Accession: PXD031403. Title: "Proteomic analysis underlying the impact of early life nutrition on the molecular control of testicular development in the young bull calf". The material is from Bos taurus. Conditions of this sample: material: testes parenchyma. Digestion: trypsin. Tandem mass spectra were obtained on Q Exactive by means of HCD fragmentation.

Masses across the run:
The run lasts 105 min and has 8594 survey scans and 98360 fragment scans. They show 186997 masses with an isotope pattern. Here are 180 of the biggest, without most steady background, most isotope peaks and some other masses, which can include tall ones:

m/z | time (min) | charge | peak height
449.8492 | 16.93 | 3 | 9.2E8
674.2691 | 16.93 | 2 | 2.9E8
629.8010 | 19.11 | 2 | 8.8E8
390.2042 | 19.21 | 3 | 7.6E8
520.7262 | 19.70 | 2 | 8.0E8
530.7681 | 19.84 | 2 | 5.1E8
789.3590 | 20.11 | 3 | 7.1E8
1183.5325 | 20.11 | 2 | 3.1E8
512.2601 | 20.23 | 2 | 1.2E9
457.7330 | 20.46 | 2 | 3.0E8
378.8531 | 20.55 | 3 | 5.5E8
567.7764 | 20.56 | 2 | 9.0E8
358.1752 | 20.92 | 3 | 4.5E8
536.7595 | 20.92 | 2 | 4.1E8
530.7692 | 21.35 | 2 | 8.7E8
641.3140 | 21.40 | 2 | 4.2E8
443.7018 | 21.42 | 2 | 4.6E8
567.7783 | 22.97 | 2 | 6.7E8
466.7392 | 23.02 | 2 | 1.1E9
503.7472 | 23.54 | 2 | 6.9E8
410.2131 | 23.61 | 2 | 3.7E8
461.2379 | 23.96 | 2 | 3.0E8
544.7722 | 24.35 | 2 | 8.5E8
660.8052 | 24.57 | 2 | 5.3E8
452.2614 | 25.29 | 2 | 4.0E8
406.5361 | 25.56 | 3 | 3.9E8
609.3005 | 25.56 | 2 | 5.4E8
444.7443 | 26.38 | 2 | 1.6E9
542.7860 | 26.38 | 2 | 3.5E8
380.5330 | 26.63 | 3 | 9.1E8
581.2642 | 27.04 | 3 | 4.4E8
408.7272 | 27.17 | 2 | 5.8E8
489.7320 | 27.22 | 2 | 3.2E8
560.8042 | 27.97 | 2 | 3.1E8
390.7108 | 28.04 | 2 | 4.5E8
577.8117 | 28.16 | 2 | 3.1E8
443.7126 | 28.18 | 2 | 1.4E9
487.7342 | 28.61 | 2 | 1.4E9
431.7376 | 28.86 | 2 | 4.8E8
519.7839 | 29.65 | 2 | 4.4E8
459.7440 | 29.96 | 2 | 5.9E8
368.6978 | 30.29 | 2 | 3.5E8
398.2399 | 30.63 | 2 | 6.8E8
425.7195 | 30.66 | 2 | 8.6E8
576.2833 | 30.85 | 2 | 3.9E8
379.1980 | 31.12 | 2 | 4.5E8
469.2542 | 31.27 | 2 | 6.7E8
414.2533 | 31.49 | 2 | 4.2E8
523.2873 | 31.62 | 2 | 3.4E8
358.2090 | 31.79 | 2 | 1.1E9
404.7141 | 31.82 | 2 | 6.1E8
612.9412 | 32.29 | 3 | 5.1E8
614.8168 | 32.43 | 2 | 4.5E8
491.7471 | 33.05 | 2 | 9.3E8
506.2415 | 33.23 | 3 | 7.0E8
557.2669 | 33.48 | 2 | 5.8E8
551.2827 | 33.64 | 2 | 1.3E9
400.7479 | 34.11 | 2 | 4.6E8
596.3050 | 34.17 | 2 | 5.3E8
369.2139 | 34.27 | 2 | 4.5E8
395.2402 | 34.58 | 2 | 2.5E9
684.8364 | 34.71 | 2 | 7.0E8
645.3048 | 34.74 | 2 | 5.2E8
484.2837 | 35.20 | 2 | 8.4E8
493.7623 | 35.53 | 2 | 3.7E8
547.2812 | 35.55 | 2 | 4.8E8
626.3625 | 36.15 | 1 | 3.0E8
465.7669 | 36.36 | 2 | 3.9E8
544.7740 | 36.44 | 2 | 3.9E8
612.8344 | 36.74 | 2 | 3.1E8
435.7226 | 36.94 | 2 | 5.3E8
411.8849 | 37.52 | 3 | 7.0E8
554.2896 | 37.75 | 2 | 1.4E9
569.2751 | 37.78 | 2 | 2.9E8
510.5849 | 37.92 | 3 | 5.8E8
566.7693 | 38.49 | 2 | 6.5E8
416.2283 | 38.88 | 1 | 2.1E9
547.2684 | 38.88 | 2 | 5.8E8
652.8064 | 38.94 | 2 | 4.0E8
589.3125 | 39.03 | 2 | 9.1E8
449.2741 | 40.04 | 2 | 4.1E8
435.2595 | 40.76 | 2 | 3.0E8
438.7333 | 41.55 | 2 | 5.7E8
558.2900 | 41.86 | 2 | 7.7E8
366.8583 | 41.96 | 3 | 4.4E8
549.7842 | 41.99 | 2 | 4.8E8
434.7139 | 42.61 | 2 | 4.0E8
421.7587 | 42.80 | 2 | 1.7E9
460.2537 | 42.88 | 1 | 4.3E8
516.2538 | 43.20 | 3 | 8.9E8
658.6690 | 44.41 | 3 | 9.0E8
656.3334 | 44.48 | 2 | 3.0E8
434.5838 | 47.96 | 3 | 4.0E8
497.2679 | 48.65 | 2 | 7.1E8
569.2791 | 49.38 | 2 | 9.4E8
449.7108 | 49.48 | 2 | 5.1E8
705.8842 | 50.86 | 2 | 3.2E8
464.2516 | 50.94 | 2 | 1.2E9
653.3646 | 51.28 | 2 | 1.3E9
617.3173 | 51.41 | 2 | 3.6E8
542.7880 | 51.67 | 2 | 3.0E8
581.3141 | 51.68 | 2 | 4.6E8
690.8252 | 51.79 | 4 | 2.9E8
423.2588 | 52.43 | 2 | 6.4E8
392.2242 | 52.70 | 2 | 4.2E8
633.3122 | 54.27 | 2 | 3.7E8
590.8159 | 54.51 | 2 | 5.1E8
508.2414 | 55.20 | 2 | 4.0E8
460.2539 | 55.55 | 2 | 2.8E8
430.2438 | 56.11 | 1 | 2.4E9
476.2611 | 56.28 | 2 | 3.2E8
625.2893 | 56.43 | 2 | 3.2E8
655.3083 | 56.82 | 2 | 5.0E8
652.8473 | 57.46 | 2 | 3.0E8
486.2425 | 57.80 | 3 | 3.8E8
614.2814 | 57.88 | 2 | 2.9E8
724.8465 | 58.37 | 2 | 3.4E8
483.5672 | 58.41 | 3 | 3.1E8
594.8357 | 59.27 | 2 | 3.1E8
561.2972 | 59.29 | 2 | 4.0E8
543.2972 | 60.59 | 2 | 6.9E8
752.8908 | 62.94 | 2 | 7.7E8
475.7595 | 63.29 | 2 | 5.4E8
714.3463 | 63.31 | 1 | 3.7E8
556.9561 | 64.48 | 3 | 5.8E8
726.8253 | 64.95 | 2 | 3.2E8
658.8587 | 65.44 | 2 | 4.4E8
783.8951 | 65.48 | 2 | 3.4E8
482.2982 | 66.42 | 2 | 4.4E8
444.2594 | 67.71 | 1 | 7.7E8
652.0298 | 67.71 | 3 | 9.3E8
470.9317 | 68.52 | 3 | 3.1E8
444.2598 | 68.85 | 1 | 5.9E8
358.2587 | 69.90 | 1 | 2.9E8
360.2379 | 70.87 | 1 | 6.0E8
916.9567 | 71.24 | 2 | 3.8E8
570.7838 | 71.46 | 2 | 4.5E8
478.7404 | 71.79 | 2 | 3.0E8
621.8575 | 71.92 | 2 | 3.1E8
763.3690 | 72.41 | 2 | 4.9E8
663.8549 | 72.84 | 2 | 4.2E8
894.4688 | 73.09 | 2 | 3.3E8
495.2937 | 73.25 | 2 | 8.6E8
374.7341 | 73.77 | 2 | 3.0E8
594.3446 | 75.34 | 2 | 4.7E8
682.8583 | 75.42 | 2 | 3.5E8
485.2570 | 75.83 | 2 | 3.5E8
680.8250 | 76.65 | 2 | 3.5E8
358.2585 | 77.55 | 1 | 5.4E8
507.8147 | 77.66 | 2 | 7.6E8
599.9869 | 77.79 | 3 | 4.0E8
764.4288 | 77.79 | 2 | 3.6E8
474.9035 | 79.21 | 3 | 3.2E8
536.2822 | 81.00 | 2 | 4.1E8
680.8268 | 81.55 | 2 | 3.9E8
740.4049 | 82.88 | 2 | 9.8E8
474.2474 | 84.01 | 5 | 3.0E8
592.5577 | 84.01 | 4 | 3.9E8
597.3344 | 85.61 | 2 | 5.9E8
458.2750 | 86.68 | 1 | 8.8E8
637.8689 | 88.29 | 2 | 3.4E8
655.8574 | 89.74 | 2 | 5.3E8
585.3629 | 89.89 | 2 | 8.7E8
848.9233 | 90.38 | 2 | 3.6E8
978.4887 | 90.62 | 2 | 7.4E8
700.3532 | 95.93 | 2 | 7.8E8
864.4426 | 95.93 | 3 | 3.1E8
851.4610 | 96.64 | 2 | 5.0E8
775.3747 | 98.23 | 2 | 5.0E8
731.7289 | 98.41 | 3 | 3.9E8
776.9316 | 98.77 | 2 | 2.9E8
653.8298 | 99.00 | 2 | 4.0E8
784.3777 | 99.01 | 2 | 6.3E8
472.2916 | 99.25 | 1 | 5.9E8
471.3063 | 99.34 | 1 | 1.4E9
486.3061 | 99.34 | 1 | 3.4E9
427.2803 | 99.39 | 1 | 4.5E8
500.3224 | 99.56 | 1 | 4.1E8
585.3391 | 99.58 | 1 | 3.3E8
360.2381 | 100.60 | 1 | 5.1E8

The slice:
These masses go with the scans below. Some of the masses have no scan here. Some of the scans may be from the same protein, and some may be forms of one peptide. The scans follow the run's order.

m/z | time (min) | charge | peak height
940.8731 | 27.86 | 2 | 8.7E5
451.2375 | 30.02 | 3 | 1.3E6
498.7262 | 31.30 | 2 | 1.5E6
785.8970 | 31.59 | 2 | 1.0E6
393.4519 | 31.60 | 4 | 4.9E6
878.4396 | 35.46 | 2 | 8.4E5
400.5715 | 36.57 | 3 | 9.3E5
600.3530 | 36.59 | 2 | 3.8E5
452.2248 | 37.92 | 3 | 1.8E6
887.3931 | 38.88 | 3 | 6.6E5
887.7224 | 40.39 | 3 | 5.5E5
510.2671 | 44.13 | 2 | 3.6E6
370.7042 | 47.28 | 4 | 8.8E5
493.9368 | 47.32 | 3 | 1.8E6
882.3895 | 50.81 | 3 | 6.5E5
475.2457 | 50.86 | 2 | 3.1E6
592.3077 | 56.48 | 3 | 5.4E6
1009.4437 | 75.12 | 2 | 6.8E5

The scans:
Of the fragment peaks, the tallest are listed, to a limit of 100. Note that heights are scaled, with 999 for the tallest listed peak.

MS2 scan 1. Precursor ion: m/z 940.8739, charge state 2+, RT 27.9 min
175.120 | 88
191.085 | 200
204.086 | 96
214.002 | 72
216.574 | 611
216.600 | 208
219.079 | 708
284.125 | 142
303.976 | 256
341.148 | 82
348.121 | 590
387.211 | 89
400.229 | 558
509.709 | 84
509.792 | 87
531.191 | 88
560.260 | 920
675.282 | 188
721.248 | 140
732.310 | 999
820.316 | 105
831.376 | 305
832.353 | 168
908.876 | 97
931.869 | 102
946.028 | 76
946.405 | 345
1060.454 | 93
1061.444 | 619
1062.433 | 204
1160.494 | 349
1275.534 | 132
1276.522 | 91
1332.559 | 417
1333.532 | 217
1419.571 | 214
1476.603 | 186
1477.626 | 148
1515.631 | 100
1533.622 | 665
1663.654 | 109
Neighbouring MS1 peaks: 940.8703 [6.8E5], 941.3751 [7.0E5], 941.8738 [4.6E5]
What each peak is:
- 175.120: y1+
- 400.229: y4+
- 560.260: y5+
- 675.282: y6+
- 732.310: y7+
- 831.376: y8+
- 946.405: y9+
- 1061.444: y10+
- 1160.494: y11+
- 1275.534: y12+
- 1332.559: y13+
- 1419.571: y14+
- 1476.603: y15+
- 1533.622: y16+
- 219.079: b2+
- 348.121: b3+
- 721.248: b8+
- 820.316: b9+
- 1515.631: y16-H2O+
- 284.125: b3-CH4SO+
- 341.148: b4-CH4SO+
- 531.191: b6-H2O+
- 191.085: a2+
- 908.876: p-CH4SO++
- 931.869: p-H2O++
Interpretation: M(ox)AEGGSGDVDDVGDC(cam)PGAR, 99%

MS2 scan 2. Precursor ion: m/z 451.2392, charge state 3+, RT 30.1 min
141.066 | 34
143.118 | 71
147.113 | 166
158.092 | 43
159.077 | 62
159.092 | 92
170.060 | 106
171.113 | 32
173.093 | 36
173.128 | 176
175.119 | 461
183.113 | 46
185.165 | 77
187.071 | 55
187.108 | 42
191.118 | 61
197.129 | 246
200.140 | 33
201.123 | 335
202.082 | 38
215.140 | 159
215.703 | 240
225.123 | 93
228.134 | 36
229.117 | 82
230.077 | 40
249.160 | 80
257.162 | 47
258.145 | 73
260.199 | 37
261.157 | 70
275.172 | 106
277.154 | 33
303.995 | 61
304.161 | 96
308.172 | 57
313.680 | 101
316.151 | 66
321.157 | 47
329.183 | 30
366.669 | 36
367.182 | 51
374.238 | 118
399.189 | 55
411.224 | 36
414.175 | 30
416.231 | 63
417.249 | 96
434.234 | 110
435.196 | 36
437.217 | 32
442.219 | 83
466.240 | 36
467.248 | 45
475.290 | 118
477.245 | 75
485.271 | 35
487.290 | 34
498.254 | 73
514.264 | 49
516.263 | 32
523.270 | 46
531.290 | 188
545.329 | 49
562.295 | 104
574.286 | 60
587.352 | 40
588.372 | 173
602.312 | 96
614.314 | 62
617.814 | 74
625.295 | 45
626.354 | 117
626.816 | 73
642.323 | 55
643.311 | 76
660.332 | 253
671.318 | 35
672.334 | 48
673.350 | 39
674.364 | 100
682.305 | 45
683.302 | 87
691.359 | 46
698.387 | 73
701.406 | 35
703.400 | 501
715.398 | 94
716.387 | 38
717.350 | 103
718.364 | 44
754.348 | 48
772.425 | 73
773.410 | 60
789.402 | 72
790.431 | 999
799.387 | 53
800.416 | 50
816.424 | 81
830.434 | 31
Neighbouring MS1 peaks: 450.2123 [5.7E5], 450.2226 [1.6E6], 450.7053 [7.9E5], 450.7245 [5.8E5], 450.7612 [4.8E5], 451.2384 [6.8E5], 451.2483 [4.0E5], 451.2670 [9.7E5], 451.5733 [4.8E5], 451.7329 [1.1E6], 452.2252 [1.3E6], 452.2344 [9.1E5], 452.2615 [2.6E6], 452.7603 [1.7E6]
What each peak is:
- 147.113: y1+
- 225.123: y5++
- 717.350: y8+
- 816.424: y9+
- 477.245: y10++
- 562.295: y12++
- 626.816: y13++
- 229.117: b2+
- 799.387: y9-NH3+
- 617.814: y13-H2O++
- 201.123: a2+
- 258.145: a3+
Interpretation: VEGLHVNGPTGGSK, 90%

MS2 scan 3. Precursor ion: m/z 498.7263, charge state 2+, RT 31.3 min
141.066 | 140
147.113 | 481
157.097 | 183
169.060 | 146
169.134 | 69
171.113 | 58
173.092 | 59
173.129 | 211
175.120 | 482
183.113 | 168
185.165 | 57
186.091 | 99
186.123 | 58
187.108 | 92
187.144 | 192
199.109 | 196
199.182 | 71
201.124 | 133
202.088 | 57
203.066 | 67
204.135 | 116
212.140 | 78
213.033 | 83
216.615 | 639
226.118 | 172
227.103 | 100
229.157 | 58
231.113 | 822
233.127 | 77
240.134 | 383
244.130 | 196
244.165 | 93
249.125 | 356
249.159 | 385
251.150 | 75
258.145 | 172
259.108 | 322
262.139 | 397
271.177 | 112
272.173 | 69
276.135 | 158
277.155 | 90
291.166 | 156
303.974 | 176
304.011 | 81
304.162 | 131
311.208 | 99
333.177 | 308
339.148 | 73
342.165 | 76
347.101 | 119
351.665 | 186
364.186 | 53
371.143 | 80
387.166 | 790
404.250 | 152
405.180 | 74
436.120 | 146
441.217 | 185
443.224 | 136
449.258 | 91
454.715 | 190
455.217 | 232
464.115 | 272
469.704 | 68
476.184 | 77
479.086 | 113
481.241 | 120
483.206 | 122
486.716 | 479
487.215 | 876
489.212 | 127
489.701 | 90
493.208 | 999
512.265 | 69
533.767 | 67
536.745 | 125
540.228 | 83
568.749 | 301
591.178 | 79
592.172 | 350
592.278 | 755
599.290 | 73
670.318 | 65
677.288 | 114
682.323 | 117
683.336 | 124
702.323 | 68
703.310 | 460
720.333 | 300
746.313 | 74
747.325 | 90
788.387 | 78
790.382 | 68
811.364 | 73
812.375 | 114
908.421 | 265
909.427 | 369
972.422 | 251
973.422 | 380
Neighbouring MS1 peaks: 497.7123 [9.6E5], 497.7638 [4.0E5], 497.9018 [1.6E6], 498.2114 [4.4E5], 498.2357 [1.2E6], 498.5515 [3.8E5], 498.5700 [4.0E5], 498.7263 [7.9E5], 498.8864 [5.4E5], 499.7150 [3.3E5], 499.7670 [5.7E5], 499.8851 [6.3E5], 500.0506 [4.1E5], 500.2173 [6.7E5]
What each peak is:
- 147.113: y1+
- 262.139: y2+
- 333.177: y3+
- 493.208: y4+
- 592.278: y5+
- 720.333: y6+
- 405.180: b3+
- 244.130: y2-H2O+
- 476.184: y4-NH3+
- 702.323: y6-H2O+
- 703.310: y6-NH3+
- 351.665: y6-H2O++
- 259.108: b2-H2O+
- 387.166: b3-H2O+
- 487.215: b4-NH3+
- 249.125: a2+
- 347.101: C(cam)AD internal
Interpretation: EFQVC(cam)ADK, 99%

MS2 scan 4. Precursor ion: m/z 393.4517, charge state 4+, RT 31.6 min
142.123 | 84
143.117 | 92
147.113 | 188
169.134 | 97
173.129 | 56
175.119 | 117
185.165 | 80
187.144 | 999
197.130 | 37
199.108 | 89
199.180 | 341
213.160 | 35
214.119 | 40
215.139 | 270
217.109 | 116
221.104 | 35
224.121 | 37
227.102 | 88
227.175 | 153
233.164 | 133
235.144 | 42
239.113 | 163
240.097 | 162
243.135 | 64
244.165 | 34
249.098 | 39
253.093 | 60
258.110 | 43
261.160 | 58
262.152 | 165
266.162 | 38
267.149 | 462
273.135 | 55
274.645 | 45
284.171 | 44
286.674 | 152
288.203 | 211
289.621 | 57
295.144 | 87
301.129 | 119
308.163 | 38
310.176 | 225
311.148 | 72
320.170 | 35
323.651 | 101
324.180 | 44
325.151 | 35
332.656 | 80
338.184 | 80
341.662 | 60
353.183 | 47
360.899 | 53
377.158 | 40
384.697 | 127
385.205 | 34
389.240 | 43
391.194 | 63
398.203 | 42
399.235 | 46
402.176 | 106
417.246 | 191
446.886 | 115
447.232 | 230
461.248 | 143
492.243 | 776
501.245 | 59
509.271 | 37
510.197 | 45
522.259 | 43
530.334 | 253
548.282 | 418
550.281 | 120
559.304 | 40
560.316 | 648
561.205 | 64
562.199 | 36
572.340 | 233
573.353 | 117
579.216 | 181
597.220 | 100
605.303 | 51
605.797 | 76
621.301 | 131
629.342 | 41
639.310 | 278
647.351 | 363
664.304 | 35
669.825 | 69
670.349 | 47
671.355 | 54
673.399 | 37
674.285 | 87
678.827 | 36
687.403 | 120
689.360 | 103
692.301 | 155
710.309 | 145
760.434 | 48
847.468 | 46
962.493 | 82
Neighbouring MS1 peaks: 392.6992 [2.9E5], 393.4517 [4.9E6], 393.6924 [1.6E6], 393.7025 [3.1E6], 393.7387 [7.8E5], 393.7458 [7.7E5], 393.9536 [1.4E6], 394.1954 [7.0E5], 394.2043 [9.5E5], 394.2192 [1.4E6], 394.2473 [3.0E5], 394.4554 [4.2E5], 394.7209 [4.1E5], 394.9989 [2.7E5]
What each peak is:
- 147.113: y1+
- 310.176: y2+
- 447.232: y3+
- 224.121: y3++
- 548.282: y4+
- 274.645: y4++
- 647.351: y5+
- 324.180: y5++
- 760.434: y6+
- 847.468: y7+
- 962.493: y8+
- 550.281: y9++
- 678.827: y11++
- 215.139: b2+
- 629.342: y5-H2O+
- 605.303: y10-H2O++
- 605.797: y10-NH3++
- 669.825: y11-H2O++
- 197.130: b2-H2O+
- 187.144: a2+
- 320.170: VTH-H2O internal
- 338.184: VTH internal
- 402.176: THY internal
- 501.245: VTHY internal
- 510.197: EQHD internal
Interpretation: TLEQHDSIVTHYK, 99%

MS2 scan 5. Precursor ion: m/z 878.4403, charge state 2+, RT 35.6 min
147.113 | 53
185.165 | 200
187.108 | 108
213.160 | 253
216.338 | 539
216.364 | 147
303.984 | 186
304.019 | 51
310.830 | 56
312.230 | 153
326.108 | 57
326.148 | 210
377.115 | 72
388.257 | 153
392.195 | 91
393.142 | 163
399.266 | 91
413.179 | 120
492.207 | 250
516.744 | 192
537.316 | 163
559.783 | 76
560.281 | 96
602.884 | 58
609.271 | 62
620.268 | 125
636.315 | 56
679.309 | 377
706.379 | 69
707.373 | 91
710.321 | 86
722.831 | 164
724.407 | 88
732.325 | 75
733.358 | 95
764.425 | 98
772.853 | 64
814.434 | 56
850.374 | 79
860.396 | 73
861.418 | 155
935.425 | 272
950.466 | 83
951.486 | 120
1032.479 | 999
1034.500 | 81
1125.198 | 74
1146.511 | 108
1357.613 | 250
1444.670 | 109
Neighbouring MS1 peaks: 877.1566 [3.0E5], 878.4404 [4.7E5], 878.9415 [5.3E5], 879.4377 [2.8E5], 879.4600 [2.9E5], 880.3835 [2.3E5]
What each peak is:
- 147.113: y1+
- 609.271: y5+
- 710.321: y6+
- 935.425: y9+
- 1032.479: y10+
- 516.744: y10++
- 1146.511: y11+
- 1357.613: y13+
- 679.309: y13++
- 1444.670: y14+
- 722.831: y14++
- 213.160: b2+
- 312.230: b3+
- 399.266: b4+
- 724.407: b7+
- 706.379: b7-H2O+
- 707.373: b7-NH3+
- 185.165: a2+
- 187.108: VS internal
- 326.148: PNN internal
- 413.179: SPNN internal
Interpretation: VLVSPNNPPGATSSC(cam)QK, 99%

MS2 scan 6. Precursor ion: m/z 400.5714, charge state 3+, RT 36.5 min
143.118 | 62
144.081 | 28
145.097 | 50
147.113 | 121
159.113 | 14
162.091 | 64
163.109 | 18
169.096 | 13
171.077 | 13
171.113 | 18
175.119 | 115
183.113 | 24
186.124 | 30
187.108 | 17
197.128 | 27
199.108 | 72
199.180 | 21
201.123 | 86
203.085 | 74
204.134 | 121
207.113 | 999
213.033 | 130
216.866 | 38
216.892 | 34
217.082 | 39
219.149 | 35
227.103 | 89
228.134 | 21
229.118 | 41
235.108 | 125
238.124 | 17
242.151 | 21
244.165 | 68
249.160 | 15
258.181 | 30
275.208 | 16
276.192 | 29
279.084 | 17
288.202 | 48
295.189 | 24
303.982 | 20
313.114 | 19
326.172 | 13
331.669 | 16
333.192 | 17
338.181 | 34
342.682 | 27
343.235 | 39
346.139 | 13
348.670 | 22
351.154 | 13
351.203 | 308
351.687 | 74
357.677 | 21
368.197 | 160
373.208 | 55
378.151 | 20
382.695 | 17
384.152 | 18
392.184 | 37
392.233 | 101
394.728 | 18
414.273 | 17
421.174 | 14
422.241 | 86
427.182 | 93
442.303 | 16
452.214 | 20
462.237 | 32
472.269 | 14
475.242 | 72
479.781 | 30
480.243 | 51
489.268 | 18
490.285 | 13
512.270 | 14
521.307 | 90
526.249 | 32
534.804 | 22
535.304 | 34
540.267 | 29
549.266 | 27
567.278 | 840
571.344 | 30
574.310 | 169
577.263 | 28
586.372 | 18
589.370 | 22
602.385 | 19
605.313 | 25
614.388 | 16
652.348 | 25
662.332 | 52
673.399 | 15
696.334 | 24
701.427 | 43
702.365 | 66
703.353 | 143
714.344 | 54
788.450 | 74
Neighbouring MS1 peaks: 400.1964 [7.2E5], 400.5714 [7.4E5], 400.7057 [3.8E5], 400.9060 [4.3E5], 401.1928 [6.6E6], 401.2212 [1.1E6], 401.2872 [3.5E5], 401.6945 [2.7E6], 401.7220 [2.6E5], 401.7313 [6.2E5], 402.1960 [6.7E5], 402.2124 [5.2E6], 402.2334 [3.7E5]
What each peak is:
- 147.113: y1+
- 275.208: y2+
- 602.385: y5+
- 788.450: y7+
- 394.728: y7++
- 479.781: y9++
- 242.151: b2+
- 258.181: y2-NH3+
- 534.804: y10-H2O++
Interpretation: LQGIGEEVVKK, 90%
Probably co-isolated: M(ox)MVAGFK, charge 2, m/z 400.20; its peaks: b2+ 279.084, y3+ 351.203, b3+ 378.151, y4+ 422.241, y5+ 521.307, y6+ 652.348

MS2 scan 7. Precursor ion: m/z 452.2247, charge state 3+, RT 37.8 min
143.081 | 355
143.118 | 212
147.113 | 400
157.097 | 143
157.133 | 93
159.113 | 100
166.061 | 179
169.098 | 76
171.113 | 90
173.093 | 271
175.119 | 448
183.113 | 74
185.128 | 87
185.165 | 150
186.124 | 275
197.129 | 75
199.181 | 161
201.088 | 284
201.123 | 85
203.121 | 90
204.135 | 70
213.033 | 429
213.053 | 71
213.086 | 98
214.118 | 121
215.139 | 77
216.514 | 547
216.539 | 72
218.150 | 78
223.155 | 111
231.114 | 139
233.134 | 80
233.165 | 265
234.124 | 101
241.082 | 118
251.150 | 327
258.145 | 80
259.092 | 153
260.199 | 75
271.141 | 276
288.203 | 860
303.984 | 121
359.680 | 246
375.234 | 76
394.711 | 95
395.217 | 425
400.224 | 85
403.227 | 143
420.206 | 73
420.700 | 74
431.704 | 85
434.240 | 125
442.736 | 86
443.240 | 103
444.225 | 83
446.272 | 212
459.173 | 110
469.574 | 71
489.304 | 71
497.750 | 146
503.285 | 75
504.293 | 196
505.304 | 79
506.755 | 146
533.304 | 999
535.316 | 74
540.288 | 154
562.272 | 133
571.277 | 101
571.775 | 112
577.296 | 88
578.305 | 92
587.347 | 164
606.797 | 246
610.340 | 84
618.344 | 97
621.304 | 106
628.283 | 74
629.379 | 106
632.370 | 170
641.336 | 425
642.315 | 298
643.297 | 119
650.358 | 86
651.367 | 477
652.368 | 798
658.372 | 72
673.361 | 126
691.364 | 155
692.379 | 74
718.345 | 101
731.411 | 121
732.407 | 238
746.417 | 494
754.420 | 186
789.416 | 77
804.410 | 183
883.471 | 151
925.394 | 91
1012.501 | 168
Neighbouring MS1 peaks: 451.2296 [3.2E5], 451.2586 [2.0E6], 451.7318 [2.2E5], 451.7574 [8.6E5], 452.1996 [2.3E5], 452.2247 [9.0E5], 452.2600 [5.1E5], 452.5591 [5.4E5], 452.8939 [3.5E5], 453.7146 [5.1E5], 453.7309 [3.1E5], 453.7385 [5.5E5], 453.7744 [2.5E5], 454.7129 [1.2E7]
What each peak is:
- 175.119: y1+
- 288.203: y2+
- 403.227: y3+
- 540.288: y4+
- 641.336: y5+
- 754.420: y6+
- 1012.501: y8+
- 506.755: y8++
- 571.277: y9++
- 606.797: y10++
- 642.315: y11++
- 143.081: b2+
- 214.118: b3+
- 497.750: y8-H2O++
- 562.272: y9-H2O++
- 186.124: a3+
- 459.173: AEEE internal
- 571.775: y9++ isotope
Interpretation: AAAEEEITHDIR, 99%

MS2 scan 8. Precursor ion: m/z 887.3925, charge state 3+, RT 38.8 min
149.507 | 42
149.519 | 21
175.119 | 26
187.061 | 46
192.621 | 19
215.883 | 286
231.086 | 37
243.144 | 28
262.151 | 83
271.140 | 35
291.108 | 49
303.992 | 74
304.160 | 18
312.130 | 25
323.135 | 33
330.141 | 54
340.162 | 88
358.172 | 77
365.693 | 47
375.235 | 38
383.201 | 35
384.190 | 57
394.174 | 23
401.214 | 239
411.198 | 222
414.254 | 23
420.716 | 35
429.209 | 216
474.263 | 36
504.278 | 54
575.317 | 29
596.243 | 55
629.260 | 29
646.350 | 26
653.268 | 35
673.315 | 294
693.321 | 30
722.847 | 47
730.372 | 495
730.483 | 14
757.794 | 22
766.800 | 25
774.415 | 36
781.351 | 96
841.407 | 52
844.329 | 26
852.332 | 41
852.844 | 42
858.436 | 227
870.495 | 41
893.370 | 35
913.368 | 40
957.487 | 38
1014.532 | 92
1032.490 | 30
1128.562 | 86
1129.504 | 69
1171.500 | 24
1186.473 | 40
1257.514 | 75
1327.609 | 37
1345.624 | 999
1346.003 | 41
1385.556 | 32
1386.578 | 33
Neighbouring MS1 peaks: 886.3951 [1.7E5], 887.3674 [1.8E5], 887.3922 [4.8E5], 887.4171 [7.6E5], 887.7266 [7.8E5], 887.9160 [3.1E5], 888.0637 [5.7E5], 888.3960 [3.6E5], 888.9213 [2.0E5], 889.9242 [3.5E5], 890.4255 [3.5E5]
What each peak is:
- 175.119: y1+
- 262.151: y2+
- 375.235: y3+
- 504.278: y4+
- 730.372: y6+
- 365.693: y6++
- 858.436: y7+
- 957.487: y8+
- 1014.532: y9+
- 1128.562: y10+
- 596.243: b5+
- 653.268: b6+
- 913.368: b8+
- 1186.473: b11+
- 1257.514: b12+
- 629.260: b12++
- 1385.556: b13+
- 766.800: b14++
- 852.332: b16++
- 841.407: y7-NH3+
- 420.716: y7-H2O++
- 693.321: y12-H2O++
- 757.794: b14-H2O++
- 893.370: b17-NH3++
- 271.140: NGV internal
Interpretation: DSQHQGPYTDGAQM(ox)NGVQPEEISR, 99%

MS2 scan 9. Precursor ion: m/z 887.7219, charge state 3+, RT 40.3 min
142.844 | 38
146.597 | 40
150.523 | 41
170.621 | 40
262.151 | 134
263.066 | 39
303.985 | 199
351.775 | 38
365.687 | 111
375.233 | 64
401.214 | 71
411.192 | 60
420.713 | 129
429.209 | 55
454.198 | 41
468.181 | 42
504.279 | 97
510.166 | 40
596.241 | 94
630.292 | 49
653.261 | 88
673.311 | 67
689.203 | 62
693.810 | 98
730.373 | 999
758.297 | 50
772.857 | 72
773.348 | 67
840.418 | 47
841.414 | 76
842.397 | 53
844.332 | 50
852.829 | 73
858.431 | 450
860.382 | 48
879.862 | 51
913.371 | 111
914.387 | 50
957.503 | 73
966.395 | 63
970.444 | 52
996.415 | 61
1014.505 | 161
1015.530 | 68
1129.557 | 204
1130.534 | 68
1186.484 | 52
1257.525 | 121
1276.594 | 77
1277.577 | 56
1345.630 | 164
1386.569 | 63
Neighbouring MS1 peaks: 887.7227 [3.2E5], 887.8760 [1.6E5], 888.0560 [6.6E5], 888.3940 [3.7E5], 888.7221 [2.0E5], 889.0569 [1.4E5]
Against scan 8, this peptide measures about 0.99 Da heavier. Recurring here: scan 8's b12+, y2+, y3+, y4+, y6+, y6++, y7+ and y8+. Moved by the same mass, divided by the ion's charge: scan 8's b16++ to 852.829, y10+ to 1129.557.
What each peak is:
- 262.151: y2+
- 375.233: y3+
- 504.279: y4+
- 730.373: y6+
- 365.687: y6++
- 858.431: y7+
- 957.503: y8+
- 1014.505: y9+
- 1129.557: y10+
- 1276.594: y11+
- 468.181: b4+
- 596.241: b5+
- 653.261: b6+
- 913.371: b8+
- 1186.484: b11+
- 1257.525: b12+
- 852.829: b16++
- 966.395: b18++
- 840.418: y7-H2O+
- 841.414: y7-NH3+
- 420.713: y7-H2O++
- 630.292: y11-NH3++
- 693.810: y12-H2O++
- 996.415: b9-H2O+
- 758.297: b14-NH3++
- 844.332: b16-NH3++
Interpretation: DSQHQGPYTDGAQM(ox)N(deam)GVQPEEISR, 98%

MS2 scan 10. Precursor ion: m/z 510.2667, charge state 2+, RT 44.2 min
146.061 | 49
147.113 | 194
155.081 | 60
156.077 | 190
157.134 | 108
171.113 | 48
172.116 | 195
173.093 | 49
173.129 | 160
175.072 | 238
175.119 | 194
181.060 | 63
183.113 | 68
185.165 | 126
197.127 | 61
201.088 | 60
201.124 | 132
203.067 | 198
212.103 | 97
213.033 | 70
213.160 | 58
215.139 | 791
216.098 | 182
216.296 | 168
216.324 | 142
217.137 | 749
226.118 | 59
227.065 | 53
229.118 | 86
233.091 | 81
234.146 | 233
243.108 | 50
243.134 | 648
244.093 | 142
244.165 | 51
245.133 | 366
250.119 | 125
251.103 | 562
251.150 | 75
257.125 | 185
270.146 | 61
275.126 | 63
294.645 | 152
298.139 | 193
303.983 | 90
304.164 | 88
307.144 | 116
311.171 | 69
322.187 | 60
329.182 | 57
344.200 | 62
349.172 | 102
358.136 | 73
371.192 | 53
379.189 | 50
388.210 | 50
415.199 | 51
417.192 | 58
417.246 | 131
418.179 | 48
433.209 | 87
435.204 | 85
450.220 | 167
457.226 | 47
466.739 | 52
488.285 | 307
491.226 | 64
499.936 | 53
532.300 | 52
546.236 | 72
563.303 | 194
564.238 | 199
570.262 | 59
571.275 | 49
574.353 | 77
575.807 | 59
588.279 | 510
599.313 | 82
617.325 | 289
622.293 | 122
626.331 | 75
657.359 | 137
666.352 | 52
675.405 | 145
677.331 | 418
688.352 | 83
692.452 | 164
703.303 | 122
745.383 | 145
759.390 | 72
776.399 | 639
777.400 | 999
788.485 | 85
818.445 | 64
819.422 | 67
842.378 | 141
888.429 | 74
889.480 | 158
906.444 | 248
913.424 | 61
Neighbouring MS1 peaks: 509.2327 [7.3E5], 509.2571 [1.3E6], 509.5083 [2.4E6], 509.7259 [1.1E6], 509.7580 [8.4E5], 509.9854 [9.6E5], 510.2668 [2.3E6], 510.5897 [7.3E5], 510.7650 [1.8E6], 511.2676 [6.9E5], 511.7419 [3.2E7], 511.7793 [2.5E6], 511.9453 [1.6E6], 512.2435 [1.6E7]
What each peak is:
- 147.113: y1+
- 234.146: y2+
- 349.172: y3+
- 450.220: y4+
- 563.303: y5+
- 777.400: y7+
- 906.444: y8+
- 243.134: b2+
- 457.226: b4+
- 759.390: y7-H2O+
- 888.429: y8-H2O+
- 215.139: a2+
Interpretation: LEVDITDSK, 99%
Probably co-isolated: VGGHAAEYGAEALER, charge 3, m/z 510.58; its peaks: y1+ 175.119, y2+ 304.164, y3+ 417.246, y4+ 488.285, y5+ 617.325, b7+ 622.293, y7+ 745.383, b9+ 842.378

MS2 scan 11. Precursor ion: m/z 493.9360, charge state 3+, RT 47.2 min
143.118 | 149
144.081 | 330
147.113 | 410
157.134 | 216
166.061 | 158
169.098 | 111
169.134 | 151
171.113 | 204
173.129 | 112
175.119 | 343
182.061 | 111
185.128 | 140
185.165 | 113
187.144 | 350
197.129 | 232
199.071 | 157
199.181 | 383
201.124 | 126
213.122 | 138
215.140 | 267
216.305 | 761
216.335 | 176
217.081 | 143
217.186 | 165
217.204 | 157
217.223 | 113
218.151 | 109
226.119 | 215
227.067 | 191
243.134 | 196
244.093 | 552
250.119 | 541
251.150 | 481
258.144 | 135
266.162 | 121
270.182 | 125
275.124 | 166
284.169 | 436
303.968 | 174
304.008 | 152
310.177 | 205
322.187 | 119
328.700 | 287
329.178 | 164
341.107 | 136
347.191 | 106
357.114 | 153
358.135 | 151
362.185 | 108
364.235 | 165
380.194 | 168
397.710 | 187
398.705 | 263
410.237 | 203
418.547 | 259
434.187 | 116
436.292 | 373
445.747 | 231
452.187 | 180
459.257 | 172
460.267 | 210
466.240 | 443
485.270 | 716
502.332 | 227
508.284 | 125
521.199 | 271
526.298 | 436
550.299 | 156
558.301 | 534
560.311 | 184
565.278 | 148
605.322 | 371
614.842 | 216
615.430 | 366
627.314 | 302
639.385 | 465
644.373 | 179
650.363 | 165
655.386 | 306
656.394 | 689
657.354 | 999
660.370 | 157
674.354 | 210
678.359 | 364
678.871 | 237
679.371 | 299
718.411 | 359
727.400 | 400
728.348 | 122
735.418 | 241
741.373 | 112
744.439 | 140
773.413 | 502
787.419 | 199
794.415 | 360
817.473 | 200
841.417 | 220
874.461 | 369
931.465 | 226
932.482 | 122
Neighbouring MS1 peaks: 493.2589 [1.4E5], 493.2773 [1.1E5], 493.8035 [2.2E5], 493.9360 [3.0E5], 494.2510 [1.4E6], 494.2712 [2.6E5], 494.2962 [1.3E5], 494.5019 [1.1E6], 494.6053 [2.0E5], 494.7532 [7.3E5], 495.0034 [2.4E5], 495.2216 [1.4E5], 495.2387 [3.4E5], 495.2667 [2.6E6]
What each peak is:
- 147.113: y1+
- 284.169: y2+
- 526.298: y4+
- 639.385: y5+
- 627.314: y10++
- 418.547: y10+++
- 364.235: b3+
- 550.299: b5+
- 678.359: b6+
- 841.417: b7+
- 266.162: y2-H2O+
- 508.284: y4-H2O+
- 199.181: a2+
- 650.363: a6+
Interpretation: ILHGEQYLELHK, 90%

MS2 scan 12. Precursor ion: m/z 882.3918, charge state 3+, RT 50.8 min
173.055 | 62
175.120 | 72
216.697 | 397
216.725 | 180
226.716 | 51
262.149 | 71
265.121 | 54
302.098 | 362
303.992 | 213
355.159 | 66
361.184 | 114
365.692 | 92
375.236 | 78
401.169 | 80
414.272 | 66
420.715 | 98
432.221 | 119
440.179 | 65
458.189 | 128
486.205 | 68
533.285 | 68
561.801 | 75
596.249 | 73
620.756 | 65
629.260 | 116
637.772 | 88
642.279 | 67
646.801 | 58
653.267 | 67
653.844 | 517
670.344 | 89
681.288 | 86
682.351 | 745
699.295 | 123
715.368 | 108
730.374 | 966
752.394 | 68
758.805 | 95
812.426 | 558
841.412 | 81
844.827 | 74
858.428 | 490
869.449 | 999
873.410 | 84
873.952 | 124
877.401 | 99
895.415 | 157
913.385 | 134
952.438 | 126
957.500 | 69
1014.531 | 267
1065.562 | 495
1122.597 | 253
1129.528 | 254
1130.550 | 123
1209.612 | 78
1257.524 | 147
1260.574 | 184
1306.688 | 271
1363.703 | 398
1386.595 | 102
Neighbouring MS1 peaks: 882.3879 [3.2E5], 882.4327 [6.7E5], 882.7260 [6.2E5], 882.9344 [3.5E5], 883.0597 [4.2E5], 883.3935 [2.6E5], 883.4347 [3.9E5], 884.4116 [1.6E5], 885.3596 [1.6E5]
Against scan 9, this peptide measures about 15.99 Da lighter. The peaks in common include scan 9's b8+, b12+, y2+, y3+, y6+, y6++, y7+ and y8+. Moved by the same mass, divided by the ion's charge: that scan's b16++ to 844.827.
What each peak is:
- 175.120: y1+
- 262.149: y2+
- 375.236: y3+
- 730.374: y6+
- 365.692: y6++
- 858.428: y7+
- 957.500: y8+
- 1014.531: y9+
- 1129.528: y10+
- 1260.574: y11+
- 596.249: b5+
- 653.267: b6+
- 913.385: b8+
- 1257.524: b12+
- 629.260: b12++
- 758.805: b14++
- 844.827: b16++
- 841.412: y7-NH3+
- 420.715: y7-H2O++
- 620.756: b12-NH3++
- 355.159: QPE internal
Interpretation: DSQHQGPYTDGAQMN(deam)GVQPEEISR, 95%

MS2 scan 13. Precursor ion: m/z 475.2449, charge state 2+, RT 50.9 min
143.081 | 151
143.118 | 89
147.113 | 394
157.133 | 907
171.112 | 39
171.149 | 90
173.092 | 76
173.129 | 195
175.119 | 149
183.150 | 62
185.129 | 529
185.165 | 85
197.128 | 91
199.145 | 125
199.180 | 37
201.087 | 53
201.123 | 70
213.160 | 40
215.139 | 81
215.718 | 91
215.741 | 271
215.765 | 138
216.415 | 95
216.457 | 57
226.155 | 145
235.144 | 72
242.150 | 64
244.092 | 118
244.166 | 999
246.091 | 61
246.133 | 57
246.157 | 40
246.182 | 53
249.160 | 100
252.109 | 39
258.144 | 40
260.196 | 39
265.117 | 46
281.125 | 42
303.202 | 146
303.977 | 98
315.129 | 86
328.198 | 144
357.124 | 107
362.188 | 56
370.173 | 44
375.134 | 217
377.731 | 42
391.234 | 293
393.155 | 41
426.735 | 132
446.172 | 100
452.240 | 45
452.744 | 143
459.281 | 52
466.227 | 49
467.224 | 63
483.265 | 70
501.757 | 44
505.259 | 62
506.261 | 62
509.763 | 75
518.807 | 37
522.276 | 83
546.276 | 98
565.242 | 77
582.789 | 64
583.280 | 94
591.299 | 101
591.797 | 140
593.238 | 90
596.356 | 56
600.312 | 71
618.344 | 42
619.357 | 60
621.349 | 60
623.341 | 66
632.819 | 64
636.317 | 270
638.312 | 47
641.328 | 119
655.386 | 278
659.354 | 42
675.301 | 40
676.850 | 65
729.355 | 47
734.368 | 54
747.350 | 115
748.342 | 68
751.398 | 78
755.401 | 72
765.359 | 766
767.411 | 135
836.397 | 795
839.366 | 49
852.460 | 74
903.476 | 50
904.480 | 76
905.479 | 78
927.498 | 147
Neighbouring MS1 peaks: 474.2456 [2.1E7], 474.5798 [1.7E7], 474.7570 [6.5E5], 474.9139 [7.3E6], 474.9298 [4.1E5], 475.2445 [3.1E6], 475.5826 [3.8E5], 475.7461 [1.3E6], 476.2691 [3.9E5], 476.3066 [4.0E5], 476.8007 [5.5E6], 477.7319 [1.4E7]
What each peak is:
- 147.113: y1+
- 244.166: y2+
- 391.234: y3+
- 522.276: y4+
- 636.317: y5+
- 765.359: y6+
- 836.397: y7+
- 185.129: b2+
- 226.155: y2-H2O+
- 747.350: y6-H2O+
- 157.133: a2+
- 173.092: AE-CO internal
- 201.087: AE internal
- 244.092: EN internal
- 246.091: NM internal
- 315.129: AEN internal
- 357.124: ENM-H2O internal
- 375.134: ENM internal
- 446.172: AENM internal
Interpretation: LAENMFPK, 99%

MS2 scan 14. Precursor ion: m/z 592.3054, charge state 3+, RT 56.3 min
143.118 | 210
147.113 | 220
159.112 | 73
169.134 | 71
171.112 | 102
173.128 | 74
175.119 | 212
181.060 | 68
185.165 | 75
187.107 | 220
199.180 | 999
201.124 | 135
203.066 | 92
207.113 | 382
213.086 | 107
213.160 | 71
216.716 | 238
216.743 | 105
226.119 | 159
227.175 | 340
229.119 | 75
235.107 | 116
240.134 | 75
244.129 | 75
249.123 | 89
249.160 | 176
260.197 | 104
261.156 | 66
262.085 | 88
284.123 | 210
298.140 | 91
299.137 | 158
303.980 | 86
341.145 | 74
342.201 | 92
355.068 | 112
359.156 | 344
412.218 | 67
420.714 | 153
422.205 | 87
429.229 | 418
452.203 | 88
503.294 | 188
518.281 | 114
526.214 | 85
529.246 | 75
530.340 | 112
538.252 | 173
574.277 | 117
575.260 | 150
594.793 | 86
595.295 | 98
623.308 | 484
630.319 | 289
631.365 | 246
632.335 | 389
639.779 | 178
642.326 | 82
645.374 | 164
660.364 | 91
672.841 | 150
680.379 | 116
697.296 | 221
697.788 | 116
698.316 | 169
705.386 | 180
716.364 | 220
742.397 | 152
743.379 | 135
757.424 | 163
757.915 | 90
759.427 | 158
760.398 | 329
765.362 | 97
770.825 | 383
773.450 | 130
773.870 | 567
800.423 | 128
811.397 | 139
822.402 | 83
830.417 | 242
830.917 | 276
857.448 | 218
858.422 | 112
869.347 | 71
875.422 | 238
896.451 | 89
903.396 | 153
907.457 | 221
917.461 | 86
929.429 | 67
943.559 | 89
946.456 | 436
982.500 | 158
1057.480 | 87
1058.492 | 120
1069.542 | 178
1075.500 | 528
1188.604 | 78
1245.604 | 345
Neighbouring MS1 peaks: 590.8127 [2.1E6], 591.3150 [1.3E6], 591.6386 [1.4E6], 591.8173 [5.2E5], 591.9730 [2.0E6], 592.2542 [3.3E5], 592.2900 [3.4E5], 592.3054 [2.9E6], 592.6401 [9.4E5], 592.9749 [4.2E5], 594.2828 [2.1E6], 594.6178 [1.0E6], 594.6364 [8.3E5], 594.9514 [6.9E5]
What each peak is:
- 147.113: y1+
- 260.197: y2+
- 518.281: y4+
- 631.365: y5+
- 759.427: y6+
- 262.085: b2+
- 903.396: b7+
- 452.203: b7++
- 742.397: y6-NH3+
Interpretation: NM(ox)IREQDLQLEELK, 90%

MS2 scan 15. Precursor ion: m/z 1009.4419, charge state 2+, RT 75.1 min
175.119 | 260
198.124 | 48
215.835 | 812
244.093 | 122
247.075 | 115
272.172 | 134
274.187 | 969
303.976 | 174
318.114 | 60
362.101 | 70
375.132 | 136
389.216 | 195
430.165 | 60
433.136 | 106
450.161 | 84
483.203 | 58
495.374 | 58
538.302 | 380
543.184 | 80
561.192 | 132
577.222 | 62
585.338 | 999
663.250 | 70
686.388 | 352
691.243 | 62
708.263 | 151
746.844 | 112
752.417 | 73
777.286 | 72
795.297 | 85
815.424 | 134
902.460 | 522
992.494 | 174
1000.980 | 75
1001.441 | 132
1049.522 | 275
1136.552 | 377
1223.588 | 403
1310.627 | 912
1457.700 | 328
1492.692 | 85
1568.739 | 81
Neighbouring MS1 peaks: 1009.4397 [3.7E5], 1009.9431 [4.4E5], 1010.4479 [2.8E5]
What each peak is:
- 175.119: y1+
- 274.187: y2+
- 389.216: y3+
- 585.338: y5+
- 686.388: y6+
- 815.424: y7+
- 902.460: y8+
- 1049.522: y9+
- 1136.552: y10+
- 1223.588: y11+
- 1310.627: y12+
- 1457.700: y13+
- 318.114: b3+
- 433.136: b4+
- 561.192: b5+
- 708.263: b6+
- 795.297: b7+
- 1568.739: y14-NH3+
- 543.184: b5-H2O+
- 691.243: b6-NH3+
- 777.286: b7-H2O+
- 244.093: DQ internal
- 247.075: DM internal
- 362.101: DMD internal
- 375.132: MDQ internal
Interpretation: ADMDQFSSSFSETPVDVR, 99%

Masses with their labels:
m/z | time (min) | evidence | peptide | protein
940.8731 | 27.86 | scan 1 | M(ox)AEGGSGDVDDVGDC(cam)PGAR | ARMCX3
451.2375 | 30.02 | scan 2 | VEGLHVNGPTGGSK | MIER1
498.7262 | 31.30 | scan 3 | EFQVC(cam)ADK | ARMCX3
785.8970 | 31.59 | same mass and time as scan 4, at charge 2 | TLEQHDSIVTHYK | USO1
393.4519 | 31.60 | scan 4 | TLEQHDSIVTHYK | USO1
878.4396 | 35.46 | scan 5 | VLVSPNNPPGATSSC(cam)QK | USO1
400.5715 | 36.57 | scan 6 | LQGIGEEVVKK | HSD17B4
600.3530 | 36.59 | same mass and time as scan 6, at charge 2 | LQGIGEEVVKK | HSD17B4
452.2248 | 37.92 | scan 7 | AAAEEEITHDIR | APLP2
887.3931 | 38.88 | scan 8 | DSQHQGPYTDGAQM(ox)NGVQPEEISR | USO1
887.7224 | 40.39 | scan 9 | DSQHQGPYTDGAQM(ox)N(deam)GVQPEEISR | USO1
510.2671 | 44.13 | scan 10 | LEVDITDSK | USO1
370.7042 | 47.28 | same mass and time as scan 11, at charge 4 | ILHGEQYLELHK | HSD17B4
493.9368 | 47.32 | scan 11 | ILHGEQYLELHK | HSD17B4
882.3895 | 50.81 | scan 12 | DSQHQGPYTDGAQMN(deam)GVQPEEISR | USO1
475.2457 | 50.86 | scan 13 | LAENMFPK | ARMCX3
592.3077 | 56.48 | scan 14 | NM(ox)IREQDLQLEELK | USO1
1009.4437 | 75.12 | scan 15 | ADMDQFSSSFSETPVDVR | APLP2

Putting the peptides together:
- Scans 1, 3 and 13: 3 peptides of Armadillo repeat-containing X-linked protein 3 (ARMCX3, E1BE36). These scans cover residues 38-56, 339-346 and 369-376 of its 379 residues.
- Scans 4, 5, 8, 9, 10, 12 and 14: 5 peptides of General vesicular transport factor p115 (USO1, P41541). These scans cover residues 289-305, 644-670, 711-734 and 894-902 of its 961 residues.
- Scans 6 and 11: 2 peptides of Peroxisomal multifunctional enzyme type 2 (HSD17B4, A0AAA9TEQ9). These scans cover residues 404-415 and 635-645 of its 779 residues.
- Scans 7 and 15: 2 peptides of Amyloid beta precursor like protein 2 (APLP2, F1N226). These scans cover residues 300-311 and 574-591 of its 767 residues.